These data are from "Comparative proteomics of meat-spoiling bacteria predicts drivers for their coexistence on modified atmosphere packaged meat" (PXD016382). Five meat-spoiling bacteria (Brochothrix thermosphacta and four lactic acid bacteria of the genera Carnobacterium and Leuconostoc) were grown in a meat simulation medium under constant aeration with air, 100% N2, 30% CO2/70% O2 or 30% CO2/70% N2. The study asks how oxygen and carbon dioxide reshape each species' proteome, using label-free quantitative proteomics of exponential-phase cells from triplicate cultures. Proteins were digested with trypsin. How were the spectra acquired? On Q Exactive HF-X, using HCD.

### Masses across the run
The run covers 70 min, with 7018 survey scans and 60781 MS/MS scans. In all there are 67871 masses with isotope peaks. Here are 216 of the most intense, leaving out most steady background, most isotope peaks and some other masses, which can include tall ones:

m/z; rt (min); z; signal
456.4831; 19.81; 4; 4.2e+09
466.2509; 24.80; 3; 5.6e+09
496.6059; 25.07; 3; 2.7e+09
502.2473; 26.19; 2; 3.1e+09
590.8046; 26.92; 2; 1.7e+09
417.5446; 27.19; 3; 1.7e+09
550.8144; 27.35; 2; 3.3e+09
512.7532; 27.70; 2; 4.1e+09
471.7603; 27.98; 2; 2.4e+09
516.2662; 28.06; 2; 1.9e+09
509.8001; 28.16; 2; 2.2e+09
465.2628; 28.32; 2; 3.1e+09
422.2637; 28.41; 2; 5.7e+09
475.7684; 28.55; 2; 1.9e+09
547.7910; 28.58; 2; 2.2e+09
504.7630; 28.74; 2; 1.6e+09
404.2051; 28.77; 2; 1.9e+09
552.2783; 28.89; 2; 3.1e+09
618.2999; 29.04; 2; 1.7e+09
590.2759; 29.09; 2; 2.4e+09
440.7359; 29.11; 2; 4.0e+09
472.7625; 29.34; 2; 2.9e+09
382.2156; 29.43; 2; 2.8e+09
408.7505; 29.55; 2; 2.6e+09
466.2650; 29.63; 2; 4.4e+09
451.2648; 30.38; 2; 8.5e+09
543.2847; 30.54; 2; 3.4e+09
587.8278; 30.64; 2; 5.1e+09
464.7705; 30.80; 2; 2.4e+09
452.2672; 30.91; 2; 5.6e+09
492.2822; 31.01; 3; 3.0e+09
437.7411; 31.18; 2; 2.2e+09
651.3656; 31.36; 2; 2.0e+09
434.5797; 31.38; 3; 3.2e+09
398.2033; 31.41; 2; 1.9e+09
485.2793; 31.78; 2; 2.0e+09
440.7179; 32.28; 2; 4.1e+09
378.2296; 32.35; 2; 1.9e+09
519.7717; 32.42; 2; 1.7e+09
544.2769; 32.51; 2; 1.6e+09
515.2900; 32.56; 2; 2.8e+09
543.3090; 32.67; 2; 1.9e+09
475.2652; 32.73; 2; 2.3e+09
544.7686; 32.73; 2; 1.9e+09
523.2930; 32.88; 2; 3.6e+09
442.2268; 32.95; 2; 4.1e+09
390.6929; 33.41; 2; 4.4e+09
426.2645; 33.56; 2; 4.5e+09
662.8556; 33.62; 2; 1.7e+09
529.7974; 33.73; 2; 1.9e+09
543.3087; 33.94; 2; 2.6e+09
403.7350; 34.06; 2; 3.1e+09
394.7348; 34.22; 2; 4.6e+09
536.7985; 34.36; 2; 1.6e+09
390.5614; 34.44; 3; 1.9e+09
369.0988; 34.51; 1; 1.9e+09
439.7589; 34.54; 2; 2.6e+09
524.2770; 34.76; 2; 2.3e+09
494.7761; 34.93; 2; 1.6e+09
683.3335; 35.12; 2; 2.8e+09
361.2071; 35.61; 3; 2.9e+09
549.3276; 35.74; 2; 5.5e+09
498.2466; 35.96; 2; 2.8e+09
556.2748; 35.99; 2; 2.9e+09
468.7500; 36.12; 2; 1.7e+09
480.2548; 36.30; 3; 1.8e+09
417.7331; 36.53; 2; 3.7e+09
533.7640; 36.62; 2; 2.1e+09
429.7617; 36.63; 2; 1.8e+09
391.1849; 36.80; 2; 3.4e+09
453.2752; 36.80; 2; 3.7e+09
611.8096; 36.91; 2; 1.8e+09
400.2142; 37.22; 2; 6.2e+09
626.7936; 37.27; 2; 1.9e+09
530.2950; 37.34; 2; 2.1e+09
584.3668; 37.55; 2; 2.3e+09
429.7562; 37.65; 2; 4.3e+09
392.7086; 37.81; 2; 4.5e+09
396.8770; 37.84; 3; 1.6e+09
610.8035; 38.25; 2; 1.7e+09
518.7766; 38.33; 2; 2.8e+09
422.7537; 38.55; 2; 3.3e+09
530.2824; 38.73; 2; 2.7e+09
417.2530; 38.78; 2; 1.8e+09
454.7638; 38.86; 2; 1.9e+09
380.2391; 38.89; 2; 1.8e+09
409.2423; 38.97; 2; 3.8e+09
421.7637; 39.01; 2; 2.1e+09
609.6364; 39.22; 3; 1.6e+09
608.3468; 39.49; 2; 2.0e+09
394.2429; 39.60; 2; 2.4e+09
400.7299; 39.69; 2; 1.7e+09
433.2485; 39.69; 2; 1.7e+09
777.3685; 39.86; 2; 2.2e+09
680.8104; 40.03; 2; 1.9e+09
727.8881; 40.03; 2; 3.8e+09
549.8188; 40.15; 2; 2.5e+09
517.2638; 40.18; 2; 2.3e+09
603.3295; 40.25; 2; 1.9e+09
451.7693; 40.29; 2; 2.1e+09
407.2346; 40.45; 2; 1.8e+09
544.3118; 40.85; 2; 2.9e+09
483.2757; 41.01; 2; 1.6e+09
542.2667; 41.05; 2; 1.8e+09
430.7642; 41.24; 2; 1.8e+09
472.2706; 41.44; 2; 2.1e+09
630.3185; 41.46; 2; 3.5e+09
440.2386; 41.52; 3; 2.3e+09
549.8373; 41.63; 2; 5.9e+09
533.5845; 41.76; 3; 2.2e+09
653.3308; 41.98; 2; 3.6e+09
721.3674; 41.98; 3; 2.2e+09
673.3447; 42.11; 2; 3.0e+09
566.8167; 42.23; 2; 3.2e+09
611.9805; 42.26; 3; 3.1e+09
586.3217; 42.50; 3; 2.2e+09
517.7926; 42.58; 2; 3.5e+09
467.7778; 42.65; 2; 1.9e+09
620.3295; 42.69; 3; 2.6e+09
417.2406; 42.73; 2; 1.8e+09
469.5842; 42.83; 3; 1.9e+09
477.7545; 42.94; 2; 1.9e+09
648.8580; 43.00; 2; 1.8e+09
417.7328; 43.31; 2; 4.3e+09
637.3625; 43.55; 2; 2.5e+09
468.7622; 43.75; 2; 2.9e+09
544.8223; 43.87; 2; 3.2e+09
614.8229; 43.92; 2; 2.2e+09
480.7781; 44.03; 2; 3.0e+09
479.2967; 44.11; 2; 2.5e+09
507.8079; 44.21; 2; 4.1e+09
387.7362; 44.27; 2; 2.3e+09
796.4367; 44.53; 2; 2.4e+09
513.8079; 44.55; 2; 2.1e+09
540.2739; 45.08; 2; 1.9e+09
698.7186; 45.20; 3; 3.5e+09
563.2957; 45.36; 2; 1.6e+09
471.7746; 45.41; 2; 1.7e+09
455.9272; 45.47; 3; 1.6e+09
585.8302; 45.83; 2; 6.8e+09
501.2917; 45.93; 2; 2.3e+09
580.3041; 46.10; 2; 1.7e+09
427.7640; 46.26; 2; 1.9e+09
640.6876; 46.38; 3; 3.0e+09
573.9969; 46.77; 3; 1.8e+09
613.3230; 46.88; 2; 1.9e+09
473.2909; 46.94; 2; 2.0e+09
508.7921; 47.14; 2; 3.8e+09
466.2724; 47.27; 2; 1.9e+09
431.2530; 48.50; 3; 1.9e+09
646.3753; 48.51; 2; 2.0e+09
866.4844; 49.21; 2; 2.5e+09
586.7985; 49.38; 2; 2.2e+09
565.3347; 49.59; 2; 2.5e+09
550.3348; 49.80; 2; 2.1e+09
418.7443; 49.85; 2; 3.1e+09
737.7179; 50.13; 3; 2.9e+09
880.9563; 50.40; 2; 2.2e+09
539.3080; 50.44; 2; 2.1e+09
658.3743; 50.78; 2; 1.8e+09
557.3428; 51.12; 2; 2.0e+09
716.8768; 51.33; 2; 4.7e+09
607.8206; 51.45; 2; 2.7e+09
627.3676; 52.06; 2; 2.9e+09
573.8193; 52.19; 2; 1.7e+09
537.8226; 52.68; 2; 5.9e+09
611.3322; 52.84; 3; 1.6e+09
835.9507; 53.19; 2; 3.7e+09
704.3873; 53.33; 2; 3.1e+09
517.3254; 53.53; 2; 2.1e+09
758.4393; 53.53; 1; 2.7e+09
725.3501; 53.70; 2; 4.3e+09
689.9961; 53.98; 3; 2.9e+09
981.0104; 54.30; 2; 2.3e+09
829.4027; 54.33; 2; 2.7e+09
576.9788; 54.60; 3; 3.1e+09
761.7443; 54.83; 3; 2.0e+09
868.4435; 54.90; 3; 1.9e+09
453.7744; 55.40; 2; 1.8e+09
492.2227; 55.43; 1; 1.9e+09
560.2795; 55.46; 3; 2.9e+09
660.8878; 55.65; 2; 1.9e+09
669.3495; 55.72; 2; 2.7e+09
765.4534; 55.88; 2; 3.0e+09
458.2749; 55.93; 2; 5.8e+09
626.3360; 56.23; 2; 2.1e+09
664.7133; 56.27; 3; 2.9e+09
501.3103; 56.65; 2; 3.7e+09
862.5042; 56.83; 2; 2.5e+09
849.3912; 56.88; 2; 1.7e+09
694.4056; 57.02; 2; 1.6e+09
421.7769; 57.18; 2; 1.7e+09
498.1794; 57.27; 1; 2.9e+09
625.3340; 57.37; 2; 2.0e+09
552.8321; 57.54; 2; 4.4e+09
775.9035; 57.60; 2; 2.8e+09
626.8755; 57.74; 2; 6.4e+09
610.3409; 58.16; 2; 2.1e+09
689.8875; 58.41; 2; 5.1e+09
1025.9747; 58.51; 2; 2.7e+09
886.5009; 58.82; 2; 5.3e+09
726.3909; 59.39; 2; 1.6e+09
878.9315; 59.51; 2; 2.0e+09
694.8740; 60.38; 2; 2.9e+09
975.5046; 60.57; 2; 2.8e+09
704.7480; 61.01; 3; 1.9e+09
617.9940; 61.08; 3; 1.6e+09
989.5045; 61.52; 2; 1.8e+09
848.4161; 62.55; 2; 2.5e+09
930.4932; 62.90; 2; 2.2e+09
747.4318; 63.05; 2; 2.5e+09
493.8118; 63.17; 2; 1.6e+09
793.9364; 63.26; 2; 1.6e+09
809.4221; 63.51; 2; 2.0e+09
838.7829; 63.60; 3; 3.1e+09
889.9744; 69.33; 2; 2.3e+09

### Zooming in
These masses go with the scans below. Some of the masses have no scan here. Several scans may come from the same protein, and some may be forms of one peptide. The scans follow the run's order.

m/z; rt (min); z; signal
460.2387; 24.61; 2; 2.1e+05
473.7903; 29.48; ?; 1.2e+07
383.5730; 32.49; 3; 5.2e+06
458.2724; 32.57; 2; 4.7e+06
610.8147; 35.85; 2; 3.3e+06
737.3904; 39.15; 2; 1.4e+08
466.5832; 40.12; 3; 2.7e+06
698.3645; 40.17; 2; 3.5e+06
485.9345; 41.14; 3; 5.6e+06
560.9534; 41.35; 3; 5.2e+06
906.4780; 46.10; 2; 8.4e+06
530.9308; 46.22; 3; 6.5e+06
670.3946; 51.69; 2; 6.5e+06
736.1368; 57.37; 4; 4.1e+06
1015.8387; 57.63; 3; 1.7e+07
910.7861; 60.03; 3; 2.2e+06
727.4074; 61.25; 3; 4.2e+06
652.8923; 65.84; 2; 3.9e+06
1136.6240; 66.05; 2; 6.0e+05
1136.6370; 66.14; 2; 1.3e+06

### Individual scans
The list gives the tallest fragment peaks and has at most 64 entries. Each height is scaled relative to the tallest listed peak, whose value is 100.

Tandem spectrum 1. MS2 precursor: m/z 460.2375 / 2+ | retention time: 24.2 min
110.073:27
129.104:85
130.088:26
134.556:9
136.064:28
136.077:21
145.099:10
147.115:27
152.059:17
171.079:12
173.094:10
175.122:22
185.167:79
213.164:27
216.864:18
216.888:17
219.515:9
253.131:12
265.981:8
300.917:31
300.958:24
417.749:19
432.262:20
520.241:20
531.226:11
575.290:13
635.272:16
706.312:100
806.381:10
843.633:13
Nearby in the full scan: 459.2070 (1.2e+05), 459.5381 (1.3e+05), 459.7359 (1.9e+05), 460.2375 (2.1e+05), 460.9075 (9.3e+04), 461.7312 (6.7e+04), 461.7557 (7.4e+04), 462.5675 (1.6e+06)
Interpretation: IVADESER isolated at M+1
Reliability: very high, 98%
Alternative assignments: -
Annotated peaks: 175.122: y1 | 185.167: a2 | 213.164: b2 | 520.241: y4 | 635.272: y5 | 706.312: y6

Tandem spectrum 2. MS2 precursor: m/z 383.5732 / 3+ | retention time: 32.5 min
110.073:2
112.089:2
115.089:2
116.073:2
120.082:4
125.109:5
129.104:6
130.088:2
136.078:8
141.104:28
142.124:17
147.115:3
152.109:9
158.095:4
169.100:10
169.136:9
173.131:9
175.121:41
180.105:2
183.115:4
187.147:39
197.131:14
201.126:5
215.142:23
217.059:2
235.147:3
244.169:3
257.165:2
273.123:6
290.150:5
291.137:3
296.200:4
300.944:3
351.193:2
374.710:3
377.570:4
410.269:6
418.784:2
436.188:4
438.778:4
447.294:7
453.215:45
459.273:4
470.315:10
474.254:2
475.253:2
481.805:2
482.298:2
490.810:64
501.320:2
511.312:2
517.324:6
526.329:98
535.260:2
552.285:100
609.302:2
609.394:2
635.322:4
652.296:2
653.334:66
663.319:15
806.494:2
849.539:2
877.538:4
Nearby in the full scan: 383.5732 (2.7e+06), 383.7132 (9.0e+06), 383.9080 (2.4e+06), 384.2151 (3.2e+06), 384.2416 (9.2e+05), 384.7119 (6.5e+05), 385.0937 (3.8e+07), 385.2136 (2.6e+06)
Interpretation: unidentified

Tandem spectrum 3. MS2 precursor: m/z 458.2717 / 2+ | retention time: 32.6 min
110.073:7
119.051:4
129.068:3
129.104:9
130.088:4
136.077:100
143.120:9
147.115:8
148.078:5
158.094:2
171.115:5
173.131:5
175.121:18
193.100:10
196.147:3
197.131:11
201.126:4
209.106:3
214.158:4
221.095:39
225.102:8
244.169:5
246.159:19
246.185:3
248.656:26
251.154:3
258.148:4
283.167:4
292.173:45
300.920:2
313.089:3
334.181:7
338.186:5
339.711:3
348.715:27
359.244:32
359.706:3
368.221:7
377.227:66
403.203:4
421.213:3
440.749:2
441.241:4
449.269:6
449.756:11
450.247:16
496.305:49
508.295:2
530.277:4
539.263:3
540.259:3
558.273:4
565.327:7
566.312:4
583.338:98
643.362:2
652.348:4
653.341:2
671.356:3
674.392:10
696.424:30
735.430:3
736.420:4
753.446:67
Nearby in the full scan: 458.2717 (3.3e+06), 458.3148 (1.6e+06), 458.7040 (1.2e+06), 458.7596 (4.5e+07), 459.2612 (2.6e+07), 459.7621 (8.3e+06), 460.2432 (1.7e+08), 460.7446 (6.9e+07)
Interpretation: QISNNLVK
Reliability: high, 90%
Alternative assignments: -
Annotated peaks: 130.088: y1-NH3 | 147.115: y1 | 214.158: a2 | 246.185: y2 | 449.269: precursor-H2O(2+) | 449.756: precursor-NH3(2+) | 539.263: b5-H2O | 652.348: b6-H2O | 674.392: y6

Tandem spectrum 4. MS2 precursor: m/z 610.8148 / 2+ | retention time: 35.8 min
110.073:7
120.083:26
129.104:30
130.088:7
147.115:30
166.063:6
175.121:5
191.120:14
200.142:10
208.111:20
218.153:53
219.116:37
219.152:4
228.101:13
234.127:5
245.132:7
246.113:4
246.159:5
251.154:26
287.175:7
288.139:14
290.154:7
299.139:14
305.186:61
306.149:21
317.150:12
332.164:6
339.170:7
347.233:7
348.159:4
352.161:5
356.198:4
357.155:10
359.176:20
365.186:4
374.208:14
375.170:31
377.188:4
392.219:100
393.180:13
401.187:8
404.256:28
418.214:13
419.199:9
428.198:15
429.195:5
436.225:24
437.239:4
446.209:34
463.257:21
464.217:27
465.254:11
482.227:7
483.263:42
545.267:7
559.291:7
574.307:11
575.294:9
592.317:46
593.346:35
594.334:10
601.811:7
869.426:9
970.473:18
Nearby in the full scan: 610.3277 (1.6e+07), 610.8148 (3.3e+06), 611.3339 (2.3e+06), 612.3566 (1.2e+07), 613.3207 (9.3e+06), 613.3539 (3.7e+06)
Interpretation: LHTFYPSEAR
Reliability: high, 90%
Alternative assignments: -
Annotated peaks: 110.073: H immonium | 120.083: F immonium | 175.121: y1 | 246.159: y2 | 251.154: b2 | 545.267: y9-H2O(2+) | 559.291: y5 | 601.811: precursor-H2O(2+) | 869.426: y7 | 970.473: y8

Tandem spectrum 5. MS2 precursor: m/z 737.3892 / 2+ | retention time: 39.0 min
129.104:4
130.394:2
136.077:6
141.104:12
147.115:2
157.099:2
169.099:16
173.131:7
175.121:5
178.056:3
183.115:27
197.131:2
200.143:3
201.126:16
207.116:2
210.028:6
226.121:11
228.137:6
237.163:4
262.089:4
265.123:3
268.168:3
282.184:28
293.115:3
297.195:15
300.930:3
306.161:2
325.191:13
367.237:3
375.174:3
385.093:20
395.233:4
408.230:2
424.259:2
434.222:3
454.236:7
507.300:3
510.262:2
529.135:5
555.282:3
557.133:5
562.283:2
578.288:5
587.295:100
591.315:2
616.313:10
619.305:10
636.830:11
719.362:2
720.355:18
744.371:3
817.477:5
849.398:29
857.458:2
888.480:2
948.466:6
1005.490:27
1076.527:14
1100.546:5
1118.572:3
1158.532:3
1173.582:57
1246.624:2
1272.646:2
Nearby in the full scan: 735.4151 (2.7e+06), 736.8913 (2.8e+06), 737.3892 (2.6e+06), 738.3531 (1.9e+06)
Interpretation: VTVPAGVETGQQMR isolated at M+1
Reliability: high, 90%
Alternative assignments: -
Annotated peaks: 129.104: int GV-CO | 141.104: int PA-CO | 157.099: int GV | 169.099: int PA | 173.131: a2 | 175.121: y1 | 183.115: b2-H2O | 197.131: int VP | 201.126: b2 | 226.121: int PAG | 228.137: int AGV | 268.168: int VPA | 282.184: b3-H2O | 306.161: y2 | 325.191: int VPAG | 434.222: y3 | 454.236: int PAGVE | 507.300: b6-H2O | 555.282: int PAGVET | 562.283: y4 | 578.288: y11-H2O(2+) | 587.295: y11(2+) | 619.305: y5 | 636.830: y12(2+) | 720.355: y6 | 849.398: y7 | 948.466: y8 | 1005.490: y9 | 1076.527: y10 | 1173.582: y11 | 1272.646: y12

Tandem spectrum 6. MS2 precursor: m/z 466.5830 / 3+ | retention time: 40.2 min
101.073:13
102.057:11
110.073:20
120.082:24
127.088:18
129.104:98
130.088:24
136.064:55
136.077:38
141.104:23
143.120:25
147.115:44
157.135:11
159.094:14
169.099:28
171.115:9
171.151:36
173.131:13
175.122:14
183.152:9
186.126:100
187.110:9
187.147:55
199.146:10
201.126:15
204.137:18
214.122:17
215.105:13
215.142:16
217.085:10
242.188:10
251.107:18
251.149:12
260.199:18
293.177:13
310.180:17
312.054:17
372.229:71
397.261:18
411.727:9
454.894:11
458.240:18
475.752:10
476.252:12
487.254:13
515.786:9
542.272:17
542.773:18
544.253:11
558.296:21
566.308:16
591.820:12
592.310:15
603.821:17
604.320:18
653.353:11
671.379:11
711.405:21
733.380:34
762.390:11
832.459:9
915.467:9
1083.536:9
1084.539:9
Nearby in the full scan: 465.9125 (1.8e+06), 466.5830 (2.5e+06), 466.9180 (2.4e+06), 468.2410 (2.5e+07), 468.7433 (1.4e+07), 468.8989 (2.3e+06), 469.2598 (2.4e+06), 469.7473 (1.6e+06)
Interpretation: NVVDEQWQHIK isolated at M+2
Reliability: very high, 98%
Alternative assignments: -
Annotated peaks: 101.073: Q immonium | 102.057: E immonium | 110.073: H immonium | 129.104: y1-H2O | 130.088: y1-NH3 | 147.115: y1 | 159.094: W immonium | 186.126: a2 | 214.122: b2 | 242.188: y2-H2O | 260.199: y2 | 397.261: y3 | 411.727: y6-NH3(2+) | 475.752: y7-H2O(2+) | 476.252: y7-H2O(2+) iso1 | 542.272: y8(2+) | 542.773: y8(2+) iso1 | 711.405: y5 | 1083.536: y8 | 1084.539: y8 iso1

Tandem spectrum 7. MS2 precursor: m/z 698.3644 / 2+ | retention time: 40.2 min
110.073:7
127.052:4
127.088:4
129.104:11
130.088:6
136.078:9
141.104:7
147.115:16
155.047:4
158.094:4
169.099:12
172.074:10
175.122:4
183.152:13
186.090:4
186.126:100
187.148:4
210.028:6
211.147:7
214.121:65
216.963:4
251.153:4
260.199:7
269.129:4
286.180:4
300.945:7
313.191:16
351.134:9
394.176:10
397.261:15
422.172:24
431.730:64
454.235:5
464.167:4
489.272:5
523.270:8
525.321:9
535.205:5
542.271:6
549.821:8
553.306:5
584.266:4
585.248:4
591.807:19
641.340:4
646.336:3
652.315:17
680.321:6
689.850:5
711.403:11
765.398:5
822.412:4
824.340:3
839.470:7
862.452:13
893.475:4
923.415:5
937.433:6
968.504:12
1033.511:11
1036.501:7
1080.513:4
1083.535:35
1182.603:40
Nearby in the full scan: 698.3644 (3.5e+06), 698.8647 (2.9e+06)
Interpretation: NVVDEQWQHIK
Reliability: very high, 99%
Alternative assignments: -
Annotated peaks: 110.073: H immonium | 129.104: y1-H2O | 130.088: y1-NH3 | 147.115: y1 | 186.126: a2 | 214.121: b2 | 251.153: int HI | 260.199: y2 | 313.191: b3 | 397.261: y3 | 525.321: y4 | 542.271: y8(2+) | 591.807: y9(2+) | 641.340: y10(2+) | 689.850: precursor-NH3(2+) | 711.403: y5 | 839.470: y6 | 968.504: y7 | 1083.535: y8 | 1182.603: y9

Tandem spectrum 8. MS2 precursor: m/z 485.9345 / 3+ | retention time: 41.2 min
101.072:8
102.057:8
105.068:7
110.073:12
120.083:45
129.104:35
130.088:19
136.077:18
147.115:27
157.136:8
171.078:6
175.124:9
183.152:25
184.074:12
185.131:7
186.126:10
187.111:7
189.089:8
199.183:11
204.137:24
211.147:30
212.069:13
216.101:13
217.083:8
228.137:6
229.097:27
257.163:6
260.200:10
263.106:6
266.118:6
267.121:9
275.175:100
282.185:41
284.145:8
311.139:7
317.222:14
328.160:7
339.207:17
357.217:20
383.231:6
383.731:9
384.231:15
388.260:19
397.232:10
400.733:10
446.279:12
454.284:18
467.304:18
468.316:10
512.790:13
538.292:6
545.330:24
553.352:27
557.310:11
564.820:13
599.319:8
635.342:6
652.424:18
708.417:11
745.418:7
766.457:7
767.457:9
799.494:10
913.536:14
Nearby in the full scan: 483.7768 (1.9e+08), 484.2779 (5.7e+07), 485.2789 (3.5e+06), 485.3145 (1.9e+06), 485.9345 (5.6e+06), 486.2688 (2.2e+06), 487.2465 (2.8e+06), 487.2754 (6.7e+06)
Interpretation: NNVSQNFVVHGLK
Reliability: very high, 99%
Alternative assignments: -
Annotated peaks: 101.072: Q immonium | 110.073: H immonium | 120.083: F immonium | 129.104: y1-H2O | 130.088: y1-NH3 | 147.115: y1 | 212.069: b2-NH3 | 229.097: b2 | 260.200: y2 | 311.139: b3-NH3 | 317.222: y3 | 328.160: b3 | 454.284: y4 | 512.790: y9-NH3(2+) | 553.352: y5 | 564.820: y10(2+) | 652.424: y6 | 799.494: y7 | 913.536: y8

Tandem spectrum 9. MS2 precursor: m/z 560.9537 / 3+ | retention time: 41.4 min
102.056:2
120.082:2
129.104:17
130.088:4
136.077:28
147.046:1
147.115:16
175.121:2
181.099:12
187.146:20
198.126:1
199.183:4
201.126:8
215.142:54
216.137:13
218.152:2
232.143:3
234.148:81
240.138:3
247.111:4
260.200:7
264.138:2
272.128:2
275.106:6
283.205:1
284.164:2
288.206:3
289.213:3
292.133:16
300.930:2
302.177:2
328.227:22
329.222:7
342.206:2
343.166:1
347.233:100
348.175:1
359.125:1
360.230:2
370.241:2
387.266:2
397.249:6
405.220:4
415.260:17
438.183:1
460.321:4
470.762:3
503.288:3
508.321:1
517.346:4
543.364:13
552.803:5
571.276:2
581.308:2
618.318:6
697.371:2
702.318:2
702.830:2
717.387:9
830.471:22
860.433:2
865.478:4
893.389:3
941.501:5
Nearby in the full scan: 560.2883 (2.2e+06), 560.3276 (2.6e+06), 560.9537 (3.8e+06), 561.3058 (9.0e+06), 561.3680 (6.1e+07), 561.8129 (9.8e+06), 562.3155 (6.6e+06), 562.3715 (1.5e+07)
Interpretation: QYEVSTLYHQGDLK
Reliability: high, 90%
Alternative assignments: -
Annotated peaks: 102.056: E immonium | 129.104: y1-H2O | 130.088: y1-NH3 | 136.077: Y immonium | 147.115: y1 | 260.200: y2 | 264.138: a2 | 275.106: b2-NH3 | 292.133: b2 | 581.308: y10(2+) | 697.371: y6 | 702.318: b12-H2O(2+) | 860.433: y7
Probably mixed in: YQLVDDQIK [z=2] - 405.220: b3 | 503.288: y4 | 618.318: y5 | 717.387: y6 | 830.471: y7

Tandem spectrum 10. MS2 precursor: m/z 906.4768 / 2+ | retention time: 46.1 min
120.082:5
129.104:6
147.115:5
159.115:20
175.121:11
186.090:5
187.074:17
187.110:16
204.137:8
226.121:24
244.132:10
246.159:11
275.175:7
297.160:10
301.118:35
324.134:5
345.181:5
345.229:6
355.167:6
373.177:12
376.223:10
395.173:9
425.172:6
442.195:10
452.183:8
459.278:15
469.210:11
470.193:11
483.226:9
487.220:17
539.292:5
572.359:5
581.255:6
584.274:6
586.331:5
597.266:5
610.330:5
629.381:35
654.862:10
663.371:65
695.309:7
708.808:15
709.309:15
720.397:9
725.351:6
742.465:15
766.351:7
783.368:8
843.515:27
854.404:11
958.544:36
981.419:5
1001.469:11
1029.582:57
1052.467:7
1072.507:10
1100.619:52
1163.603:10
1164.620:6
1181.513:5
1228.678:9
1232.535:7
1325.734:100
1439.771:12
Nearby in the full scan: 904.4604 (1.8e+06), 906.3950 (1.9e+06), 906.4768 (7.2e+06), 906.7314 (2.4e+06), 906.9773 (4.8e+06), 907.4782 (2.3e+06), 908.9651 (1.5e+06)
Interpretation: SVGENPQAADTLGLNVAR
Reliability: very high, 99%
Alternative assignments: -
Annotated peaks: 159.115: a2 | 175.121: y1 | 187.074: int GE | 187.110: b2 | 226.121: b3-H2O | 244.132: b3 | 246.159: y2 | 297.160: int PQA | 301.118: int GEN | 345.181: a4 | 345.229: y3 | 355.167: b4-H2O | 373.177: b4 | 459.278: y4 | 469.210: b5-H2O | 470.193: b5-NH3 | 483.226: int PQAAD | 487.220: b5 | 572.359: y5 | 584.274: b6 | 629.381: y6 | 654.862: y13-NH3(2+) | 663.371: y13(2+) | 695.309: b7-NH3 | 720.397: y14(2+) | 742.465: y7 | 766.351: b8-NH3 | 783.368: b8 | 843.515: y8 | 854.404: b9 | 958.544: y9 | 1029.582: y10 | 1100.619: y11 | 1228.678: y12 | 1325.734: y13 | 1439.771: y14

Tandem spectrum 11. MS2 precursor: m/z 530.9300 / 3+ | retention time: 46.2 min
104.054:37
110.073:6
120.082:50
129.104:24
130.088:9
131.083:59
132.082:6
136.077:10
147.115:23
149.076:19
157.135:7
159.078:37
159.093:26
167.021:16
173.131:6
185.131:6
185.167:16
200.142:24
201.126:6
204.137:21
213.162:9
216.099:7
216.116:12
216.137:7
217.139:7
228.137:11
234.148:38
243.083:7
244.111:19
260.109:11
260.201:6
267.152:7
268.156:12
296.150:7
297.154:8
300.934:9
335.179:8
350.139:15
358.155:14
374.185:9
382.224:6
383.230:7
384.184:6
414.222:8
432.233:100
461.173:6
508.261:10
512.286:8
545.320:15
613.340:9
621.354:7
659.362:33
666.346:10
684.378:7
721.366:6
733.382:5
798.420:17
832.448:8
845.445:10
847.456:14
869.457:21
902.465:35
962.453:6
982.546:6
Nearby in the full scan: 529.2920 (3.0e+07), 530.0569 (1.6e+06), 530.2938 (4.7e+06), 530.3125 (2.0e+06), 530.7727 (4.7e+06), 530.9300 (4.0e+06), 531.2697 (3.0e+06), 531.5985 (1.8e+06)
Interpretation: MQSDFLANASHELK
Reliability: very high, 99%
Alternative assignments: -
Annotated peaks: 104.054: M immonium | 110.073: H immonium | 120.082: F immonium | 129.104: y1-H2O | 130.088: y1-NH3 | 147.115: y1 | 243.083: b2-NH3 | 260.109: b2 | 260.201: y2 | 350.139: int SDF | 613.340: y5 | 666.346: y12(2+) | 684.378: y6 | 721.366: y13-H2O(2+) | 798.420: y7 | 869.457: y8 | 982.546: y9

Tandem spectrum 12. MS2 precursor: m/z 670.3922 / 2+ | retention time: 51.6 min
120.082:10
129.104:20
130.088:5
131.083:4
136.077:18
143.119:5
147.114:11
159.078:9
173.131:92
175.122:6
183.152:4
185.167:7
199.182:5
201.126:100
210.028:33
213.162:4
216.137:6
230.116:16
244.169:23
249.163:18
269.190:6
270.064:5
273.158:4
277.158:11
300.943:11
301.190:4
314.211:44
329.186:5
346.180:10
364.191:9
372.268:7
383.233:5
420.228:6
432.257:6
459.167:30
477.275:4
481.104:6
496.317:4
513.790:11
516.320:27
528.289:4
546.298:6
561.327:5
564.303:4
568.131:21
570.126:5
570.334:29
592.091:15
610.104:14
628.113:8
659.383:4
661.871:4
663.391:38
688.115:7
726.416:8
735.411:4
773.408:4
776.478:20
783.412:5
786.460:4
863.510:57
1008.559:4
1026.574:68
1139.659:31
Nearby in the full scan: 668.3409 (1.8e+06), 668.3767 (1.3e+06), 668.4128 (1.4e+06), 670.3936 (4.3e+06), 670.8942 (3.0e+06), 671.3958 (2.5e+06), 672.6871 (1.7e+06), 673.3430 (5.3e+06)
Interpretation: SIIYSLFGSKPK
Reliability: very high, 99%
Alternative assignments: -
Annotated peaks: 120.082: F immonium | 129.104: y1-H2O | 130.088: y1-NH3 | 136.077: Y immonium | 147.114: y1 | 173.131: a2 | 201.126: b2 | 216.137: int SK | 244.169: y2 | 249.163: int IY-CO | 273.158: int GSK | 277.158: int IY | 314.211: b3 | 346.180: int IYS-H2O | 364.191: int IYS | 372.268: y3 | 420.228: int FGSK | 432.257: y8(2+) | 477.275: b4 | 513.790: y9(2+) | 516.320: y5 | 546.298: b5-H2O | 561.327: y10-H2O(2+) | 570.334: y10(2+) | 659.383: b6-H2O | 663.391: y6 | 776.478: y7 | 863.510: y8 | 1008.559: y9-H2O | 1026.574: y9 | 1139.659: y10

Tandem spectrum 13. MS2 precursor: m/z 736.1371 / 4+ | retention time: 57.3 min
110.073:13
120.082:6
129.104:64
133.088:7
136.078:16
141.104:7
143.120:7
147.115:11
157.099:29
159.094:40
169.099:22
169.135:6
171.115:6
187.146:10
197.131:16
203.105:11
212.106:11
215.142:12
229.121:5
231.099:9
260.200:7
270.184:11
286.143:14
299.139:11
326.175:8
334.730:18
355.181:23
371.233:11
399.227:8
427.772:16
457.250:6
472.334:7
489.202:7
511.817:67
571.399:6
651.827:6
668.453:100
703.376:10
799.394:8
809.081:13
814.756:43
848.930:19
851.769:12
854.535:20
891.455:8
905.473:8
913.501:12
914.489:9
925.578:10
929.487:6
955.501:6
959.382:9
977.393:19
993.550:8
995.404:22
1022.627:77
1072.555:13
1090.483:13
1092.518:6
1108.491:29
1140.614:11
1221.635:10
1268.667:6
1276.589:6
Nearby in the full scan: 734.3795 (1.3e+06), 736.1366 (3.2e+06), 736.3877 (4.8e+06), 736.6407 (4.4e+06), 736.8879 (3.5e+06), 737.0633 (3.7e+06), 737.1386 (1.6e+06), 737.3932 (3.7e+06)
Interpretation: GVLTEPNSPHYDLIHQFNTLQNYIK
Reliability: very high, 99%
Alternative assignments: -
Annotated peaks: 110.073: H immonium | 120.082: F immonium | 129.104: a2 | 136.078: Y immonium | 147.115: y1 | 157.099: b2 | 260.200: y2 | 270.184: b3 | 299.139: int PNS | 371.233: b4 | 703.376: y11(2+) | 814.756: y20(3+) | 891.455: y22(3+) | 955.501: y15(2+) | 993.550: y8 | 1072.555: y17(2+) | 1140.614: y9 | 1221.635: y20(2+) | 1268.667: y10

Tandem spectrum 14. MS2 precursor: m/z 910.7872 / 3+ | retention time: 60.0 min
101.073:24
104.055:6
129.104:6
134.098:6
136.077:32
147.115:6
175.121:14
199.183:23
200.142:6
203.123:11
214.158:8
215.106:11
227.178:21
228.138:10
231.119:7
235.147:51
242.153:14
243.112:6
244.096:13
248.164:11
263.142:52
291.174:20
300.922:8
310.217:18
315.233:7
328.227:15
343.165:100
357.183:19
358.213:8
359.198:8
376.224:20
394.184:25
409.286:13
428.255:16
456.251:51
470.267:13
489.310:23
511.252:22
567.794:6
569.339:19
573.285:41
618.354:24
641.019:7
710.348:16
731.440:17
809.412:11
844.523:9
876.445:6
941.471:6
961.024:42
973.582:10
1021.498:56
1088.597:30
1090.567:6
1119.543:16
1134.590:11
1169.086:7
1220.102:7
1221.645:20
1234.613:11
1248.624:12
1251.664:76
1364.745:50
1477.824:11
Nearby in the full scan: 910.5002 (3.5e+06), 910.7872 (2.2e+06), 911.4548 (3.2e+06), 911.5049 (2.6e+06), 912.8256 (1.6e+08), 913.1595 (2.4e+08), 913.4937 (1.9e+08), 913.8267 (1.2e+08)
Interpretation: YVMVNQNYEDLLNLPDVHPWDR
Reliability: very high, 99%
Alternative assignments: -
Annotated peaks: 101.073: Q immonium | 104.055: M immonium | 136.077: Y immonium | 175.121: y1 | 235.147: a2 | 263.142: b2 | 394.184: b3 | 511.252: y8(2+) | 567.794: y9(2+) | 573.285: y4 | 710.348: y5 | 809.412: y6 | 941.471: y15(2+) | 1021.498: y8 | 1119.543: y18(2+) | 1134.590: y9 | 1169.086: y19(2+) | 1248.624: y10
Probably mixed in: VDQIIYDELLEIQTK [z=2] - 147.115: y1 | 215.106: b2 | 248.164: y2 | 343.165: b3 | 376.224: y3 | 456.251: b4 | 489.310: y4 | 569.339: b5 | 618.354: y5 | 731.440: y6 | 844.523: y7 | 1088.597: y9 | 1251.664: y10 | 1364.745: y11 | 1477.824: y12

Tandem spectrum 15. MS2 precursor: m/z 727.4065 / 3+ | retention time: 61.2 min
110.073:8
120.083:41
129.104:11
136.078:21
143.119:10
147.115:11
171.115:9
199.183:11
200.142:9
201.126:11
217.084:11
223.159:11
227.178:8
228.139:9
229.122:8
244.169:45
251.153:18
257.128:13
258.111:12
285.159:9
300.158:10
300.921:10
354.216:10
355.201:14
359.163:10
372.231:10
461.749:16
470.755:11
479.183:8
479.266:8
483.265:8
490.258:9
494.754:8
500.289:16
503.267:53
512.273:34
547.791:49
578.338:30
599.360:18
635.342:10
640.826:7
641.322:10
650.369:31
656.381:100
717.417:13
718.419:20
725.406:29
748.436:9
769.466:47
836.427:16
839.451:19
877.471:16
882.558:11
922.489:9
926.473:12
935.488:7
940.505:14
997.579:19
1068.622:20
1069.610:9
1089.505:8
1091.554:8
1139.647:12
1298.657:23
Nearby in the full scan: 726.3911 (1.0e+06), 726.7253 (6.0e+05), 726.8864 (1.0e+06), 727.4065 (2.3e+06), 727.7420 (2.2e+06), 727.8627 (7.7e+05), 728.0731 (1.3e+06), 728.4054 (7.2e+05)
Interpretation: HIIDVFNTTAADLLGVQQPK
Reliability: very high, 99%
Alternative assignments: -
Annotated peaks: 110.073: H immonium | 120.083: F immonium | 129.104: y1-H2O | 143.119: int LG-CO | 147.115: y1 | 171.115: int LG | 199.183: int II-CO | 200.142: int VQ-CO | 201.126: int ID-CO | 223.159: a2 | 227.178: int II | 228.139: int VQ | 229.122: int ID | 244.169: y2 | 251.153: b2 | 257.128: int QQ | 258.111: int AAD | 285.159: int GVQ | 300.158: int ADL | 354.216: y3-H2O | 355.201: y3-NH3 | 359.163: int TAAD | 372.231: y3 | 461.749: b8-H2O(2+) | 470.755: b8(2+) | 479.266: b4 | 483.265: y4-NH3 | 500.289: y4 | 512.273: b9-H2O(2+) | 547.791: b10-H2O(2+) | 578.338: b5 | 599.360: y5 | 640.826: b12-H2O(2+) | 641.322: b12-NH3(2+) | 656.381: y6 | 725.406: b6 | 769.466: y7 | 839.451: b7 | 882.558: y8 | 922.489: b8-H2O | 940.505: b8 | 997.579: y9 | 1068.622: y10 | 1139.647: y11 | 1298.657: b12

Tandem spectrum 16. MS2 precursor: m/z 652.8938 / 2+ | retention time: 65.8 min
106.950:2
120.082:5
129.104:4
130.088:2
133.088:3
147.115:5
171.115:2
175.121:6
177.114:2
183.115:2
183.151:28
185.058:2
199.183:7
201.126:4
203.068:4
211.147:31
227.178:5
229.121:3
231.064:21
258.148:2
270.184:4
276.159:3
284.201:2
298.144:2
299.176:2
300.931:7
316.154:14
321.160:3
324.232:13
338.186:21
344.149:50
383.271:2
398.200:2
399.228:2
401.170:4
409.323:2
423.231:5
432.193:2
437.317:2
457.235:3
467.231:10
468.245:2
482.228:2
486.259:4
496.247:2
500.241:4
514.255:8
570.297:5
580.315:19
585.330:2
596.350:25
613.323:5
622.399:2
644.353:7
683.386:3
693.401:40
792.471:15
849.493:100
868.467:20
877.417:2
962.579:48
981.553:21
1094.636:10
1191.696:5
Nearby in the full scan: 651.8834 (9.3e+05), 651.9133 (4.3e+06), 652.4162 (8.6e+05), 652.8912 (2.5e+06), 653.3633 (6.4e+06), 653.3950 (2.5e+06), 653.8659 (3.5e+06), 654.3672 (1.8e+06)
Interpretation: IPLLGQLFFEK
Reliability: very high, 99%
Alternative assignments: -
Annotated peaks: 120.082: F immonium | 129.104: y1-H2O | 130.088: y1-NH3 | 147.115: y1 | 183.151: a2 | 211.147: b2 | 258.148: y2-H2O | 276.159: y2 | 284.201: int LLG | 299.176: int LGQ | 324.232: b3 | 409.323: a4 | 423.231: y3 | 437.317: b4 | 570.297: y4 | 596.350: y10(2+) | 622.399: b6 | 683.386: y5 | 868.467: y7 | 981.553: y8 | 1094.636: y9 | 1191.696: y10
Probably mixed in: DDILGVILEYR [z=2] - 175.121: y1 | 231.064: b2 | 338.186: y2 | 344.149: b3 | 457.235: b4 | 467.231: y3 | 514.255: b5 | 580.315: y4 | 613.323: b6 | 693.401: y5 | 792.471: y6 | 849.493: y7 | 962.579: y8

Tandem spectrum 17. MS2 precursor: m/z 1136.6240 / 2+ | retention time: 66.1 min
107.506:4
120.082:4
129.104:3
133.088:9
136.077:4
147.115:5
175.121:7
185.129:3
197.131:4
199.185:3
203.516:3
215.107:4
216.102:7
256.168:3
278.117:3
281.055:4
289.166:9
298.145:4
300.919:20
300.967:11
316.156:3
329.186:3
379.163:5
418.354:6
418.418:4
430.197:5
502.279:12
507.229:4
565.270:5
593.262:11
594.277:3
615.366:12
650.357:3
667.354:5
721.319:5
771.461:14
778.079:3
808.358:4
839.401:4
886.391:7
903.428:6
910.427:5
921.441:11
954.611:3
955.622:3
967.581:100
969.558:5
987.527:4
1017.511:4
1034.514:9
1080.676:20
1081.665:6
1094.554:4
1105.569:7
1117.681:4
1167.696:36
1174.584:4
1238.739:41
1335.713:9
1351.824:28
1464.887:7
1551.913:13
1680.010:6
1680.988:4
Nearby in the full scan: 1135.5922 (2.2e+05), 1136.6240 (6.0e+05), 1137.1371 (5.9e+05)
Interpretation: DVTNYQSLLASLPVGVINVNR
Reliability: high, 90%
Alternative assignments: -
Annotated peaks: 136.077: Y immonium | 175.121: y1 | 185.129: int LA | 197.131: int PV | 215.107: b2 | 216.102: int TN | 256.168: int VGV | 278.117: int NY | 289.166: y2 | 298.145: b3-H2O | 316.156: b3 | 329.186: int QSL | 379.163: int TNY | 430.197: b4 | 502.279: y4 | 507.229: int TNYQ | 565.270: a5 | 593.262: b5 | 615.366: y5 | 721.319: b6 | 771.461: y7 | 808.358: b7 | 903.428: b8-H2O | 921.441: b8 | 967.581: y9 | 1017.511: b9-NH3 | 1034.514: b9 | 1080.676: y10 | 1105.569: b10 | 1167.696: y11 | 1174.584: b11-H2O | 1238.739: y12 | 1351.824: y13 | 1464.887: y14 | 1551.913: y15 | 1680.010: y16

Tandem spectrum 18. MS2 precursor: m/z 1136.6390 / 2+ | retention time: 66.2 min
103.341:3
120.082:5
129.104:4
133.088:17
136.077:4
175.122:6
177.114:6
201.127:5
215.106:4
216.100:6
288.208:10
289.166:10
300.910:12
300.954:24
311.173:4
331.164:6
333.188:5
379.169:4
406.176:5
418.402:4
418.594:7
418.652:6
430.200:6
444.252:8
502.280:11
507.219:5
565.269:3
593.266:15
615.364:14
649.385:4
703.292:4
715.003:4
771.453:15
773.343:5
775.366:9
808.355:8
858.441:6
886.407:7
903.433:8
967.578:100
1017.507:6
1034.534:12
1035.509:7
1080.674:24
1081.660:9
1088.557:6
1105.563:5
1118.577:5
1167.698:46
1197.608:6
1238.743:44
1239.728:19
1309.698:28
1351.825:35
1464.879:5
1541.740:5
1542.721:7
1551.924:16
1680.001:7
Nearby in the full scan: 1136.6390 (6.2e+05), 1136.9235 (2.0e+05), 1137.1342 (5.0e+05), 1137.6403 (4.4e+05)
The same precursor as scan 17 and at about the same time. Recurring here: that scan's y7, y9, y10, y11, y12, y13, y15 and y16.
Interpretation: DVTNYQSLLASLPVGVINVNR
Reliability: very high, 99%
Alternative assignments: -
Annotated peaks: 136.077: Y immonium | 175.122: y1 | 201.127: int VT | 215.106: b2 | 216.100: int TN | 289.166: y2 | 379.169: int TNY | 406.176: int NYQ | 430.200: b4 | 502.280: y4 | 565.269: a5 | 593.266: b5 | 615.364: y5 | 771.453: y7 | 808.355: b7 | 903.433: b8-H2O | 967.578: y9 | 1017.507: b9-NH3 | 1034.534: b9 | 1080.674: y10 | 1088.557: b10-NH3 | 1105.563: b10 | 1167.698: y11 | 1238.743: y12 | 1351.825: y13 | 1551.924: y15 | 1680.001: y16

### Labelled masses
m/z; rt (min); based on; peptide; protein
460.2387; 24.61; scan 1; IVADESER isolated at M+1; histidine kinase (A0ABM9V4E6)
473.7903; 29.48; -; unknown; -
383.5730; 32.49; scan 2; unknown; -
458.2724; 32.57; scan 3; QISNNLVK; kup
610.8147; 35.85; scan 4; LHTFYPSEAR; kup
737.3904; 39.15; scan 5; VTVPAGVETGQQMR isolated at M+1; DnaJ domain-containing protein (A0AB35FXD7)
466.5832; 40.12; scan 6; NVVDEQWQHIK isolated at M+2; histidine kinase (A0ABM9V4E6)
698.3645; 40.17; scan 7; NVVDEQWQHIK; histidine kinase (A0ABM9V4E6)
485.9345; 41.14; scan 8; NNVSQNFVVHGLK; histidine kinase (A0ABM9V4E6)
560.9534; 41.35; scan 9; QYEVSTLYHQGDLK; histidine kinase (A0ABM9V4E6)
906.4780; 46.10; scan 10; SVGENPQAADTLGLNVAR; ABC transporter permease (A0AB35FX24)
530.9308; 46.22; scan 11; MQSDFLANASHELK; histidine kinase (A0ABM9V4E6)
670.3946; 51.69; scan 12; SIIYSLFGSKPK; kup
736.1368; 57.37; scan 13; GVLTEPNSPHYDLIHQFNTLQNYIK; histidine kinase (A0ABM9V4E6)
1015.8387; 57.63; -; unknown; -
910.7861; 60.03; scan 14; YVMVNQNYEDLLNLPDVHPWDR; kup
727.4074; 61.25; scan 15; HIIDVFNTTAADLLGVQQPK; histidine kinase (A0ABM9V4E6)
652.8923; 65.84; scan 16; IPLLGQLFFEK; ABC transporter permease (A0AB35FX24)
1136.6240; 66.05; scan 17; DVTNYQSLLASLPVGVINVNR; histidine kinase (A0ABM9V4E6)
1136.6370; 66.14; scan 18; DVTNYQSLLASLPVGVINVNR; histidine kinase (A0ABM9V4E6)

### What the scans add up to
- Scans 1, 6, 7, 8, 9, 11, 13, 15, 17 and 18: 8 peptides of histidine kinase (C122C_0469, A0ABM9V4E6). These scans cover residues 80-104, 113-133, 135-154, 196-209, 229-242, 272-279, 308-318 and 330-342 of its 451 residues.
- Scans 3, 4, 12 and 14: 4 peptides of Probable potassium transport system protein Kup (kup, A0AB35FW06). These scans cover residues 333-342, 503-514, 566-573 and 597-618 of its 679 residues.
- Scans 10 and 16: 2 peptides of ABC transporter permease (KII88_00305, A0AB35FX24). These scans cover residues 143-153 and 183-200 of its 318 residues.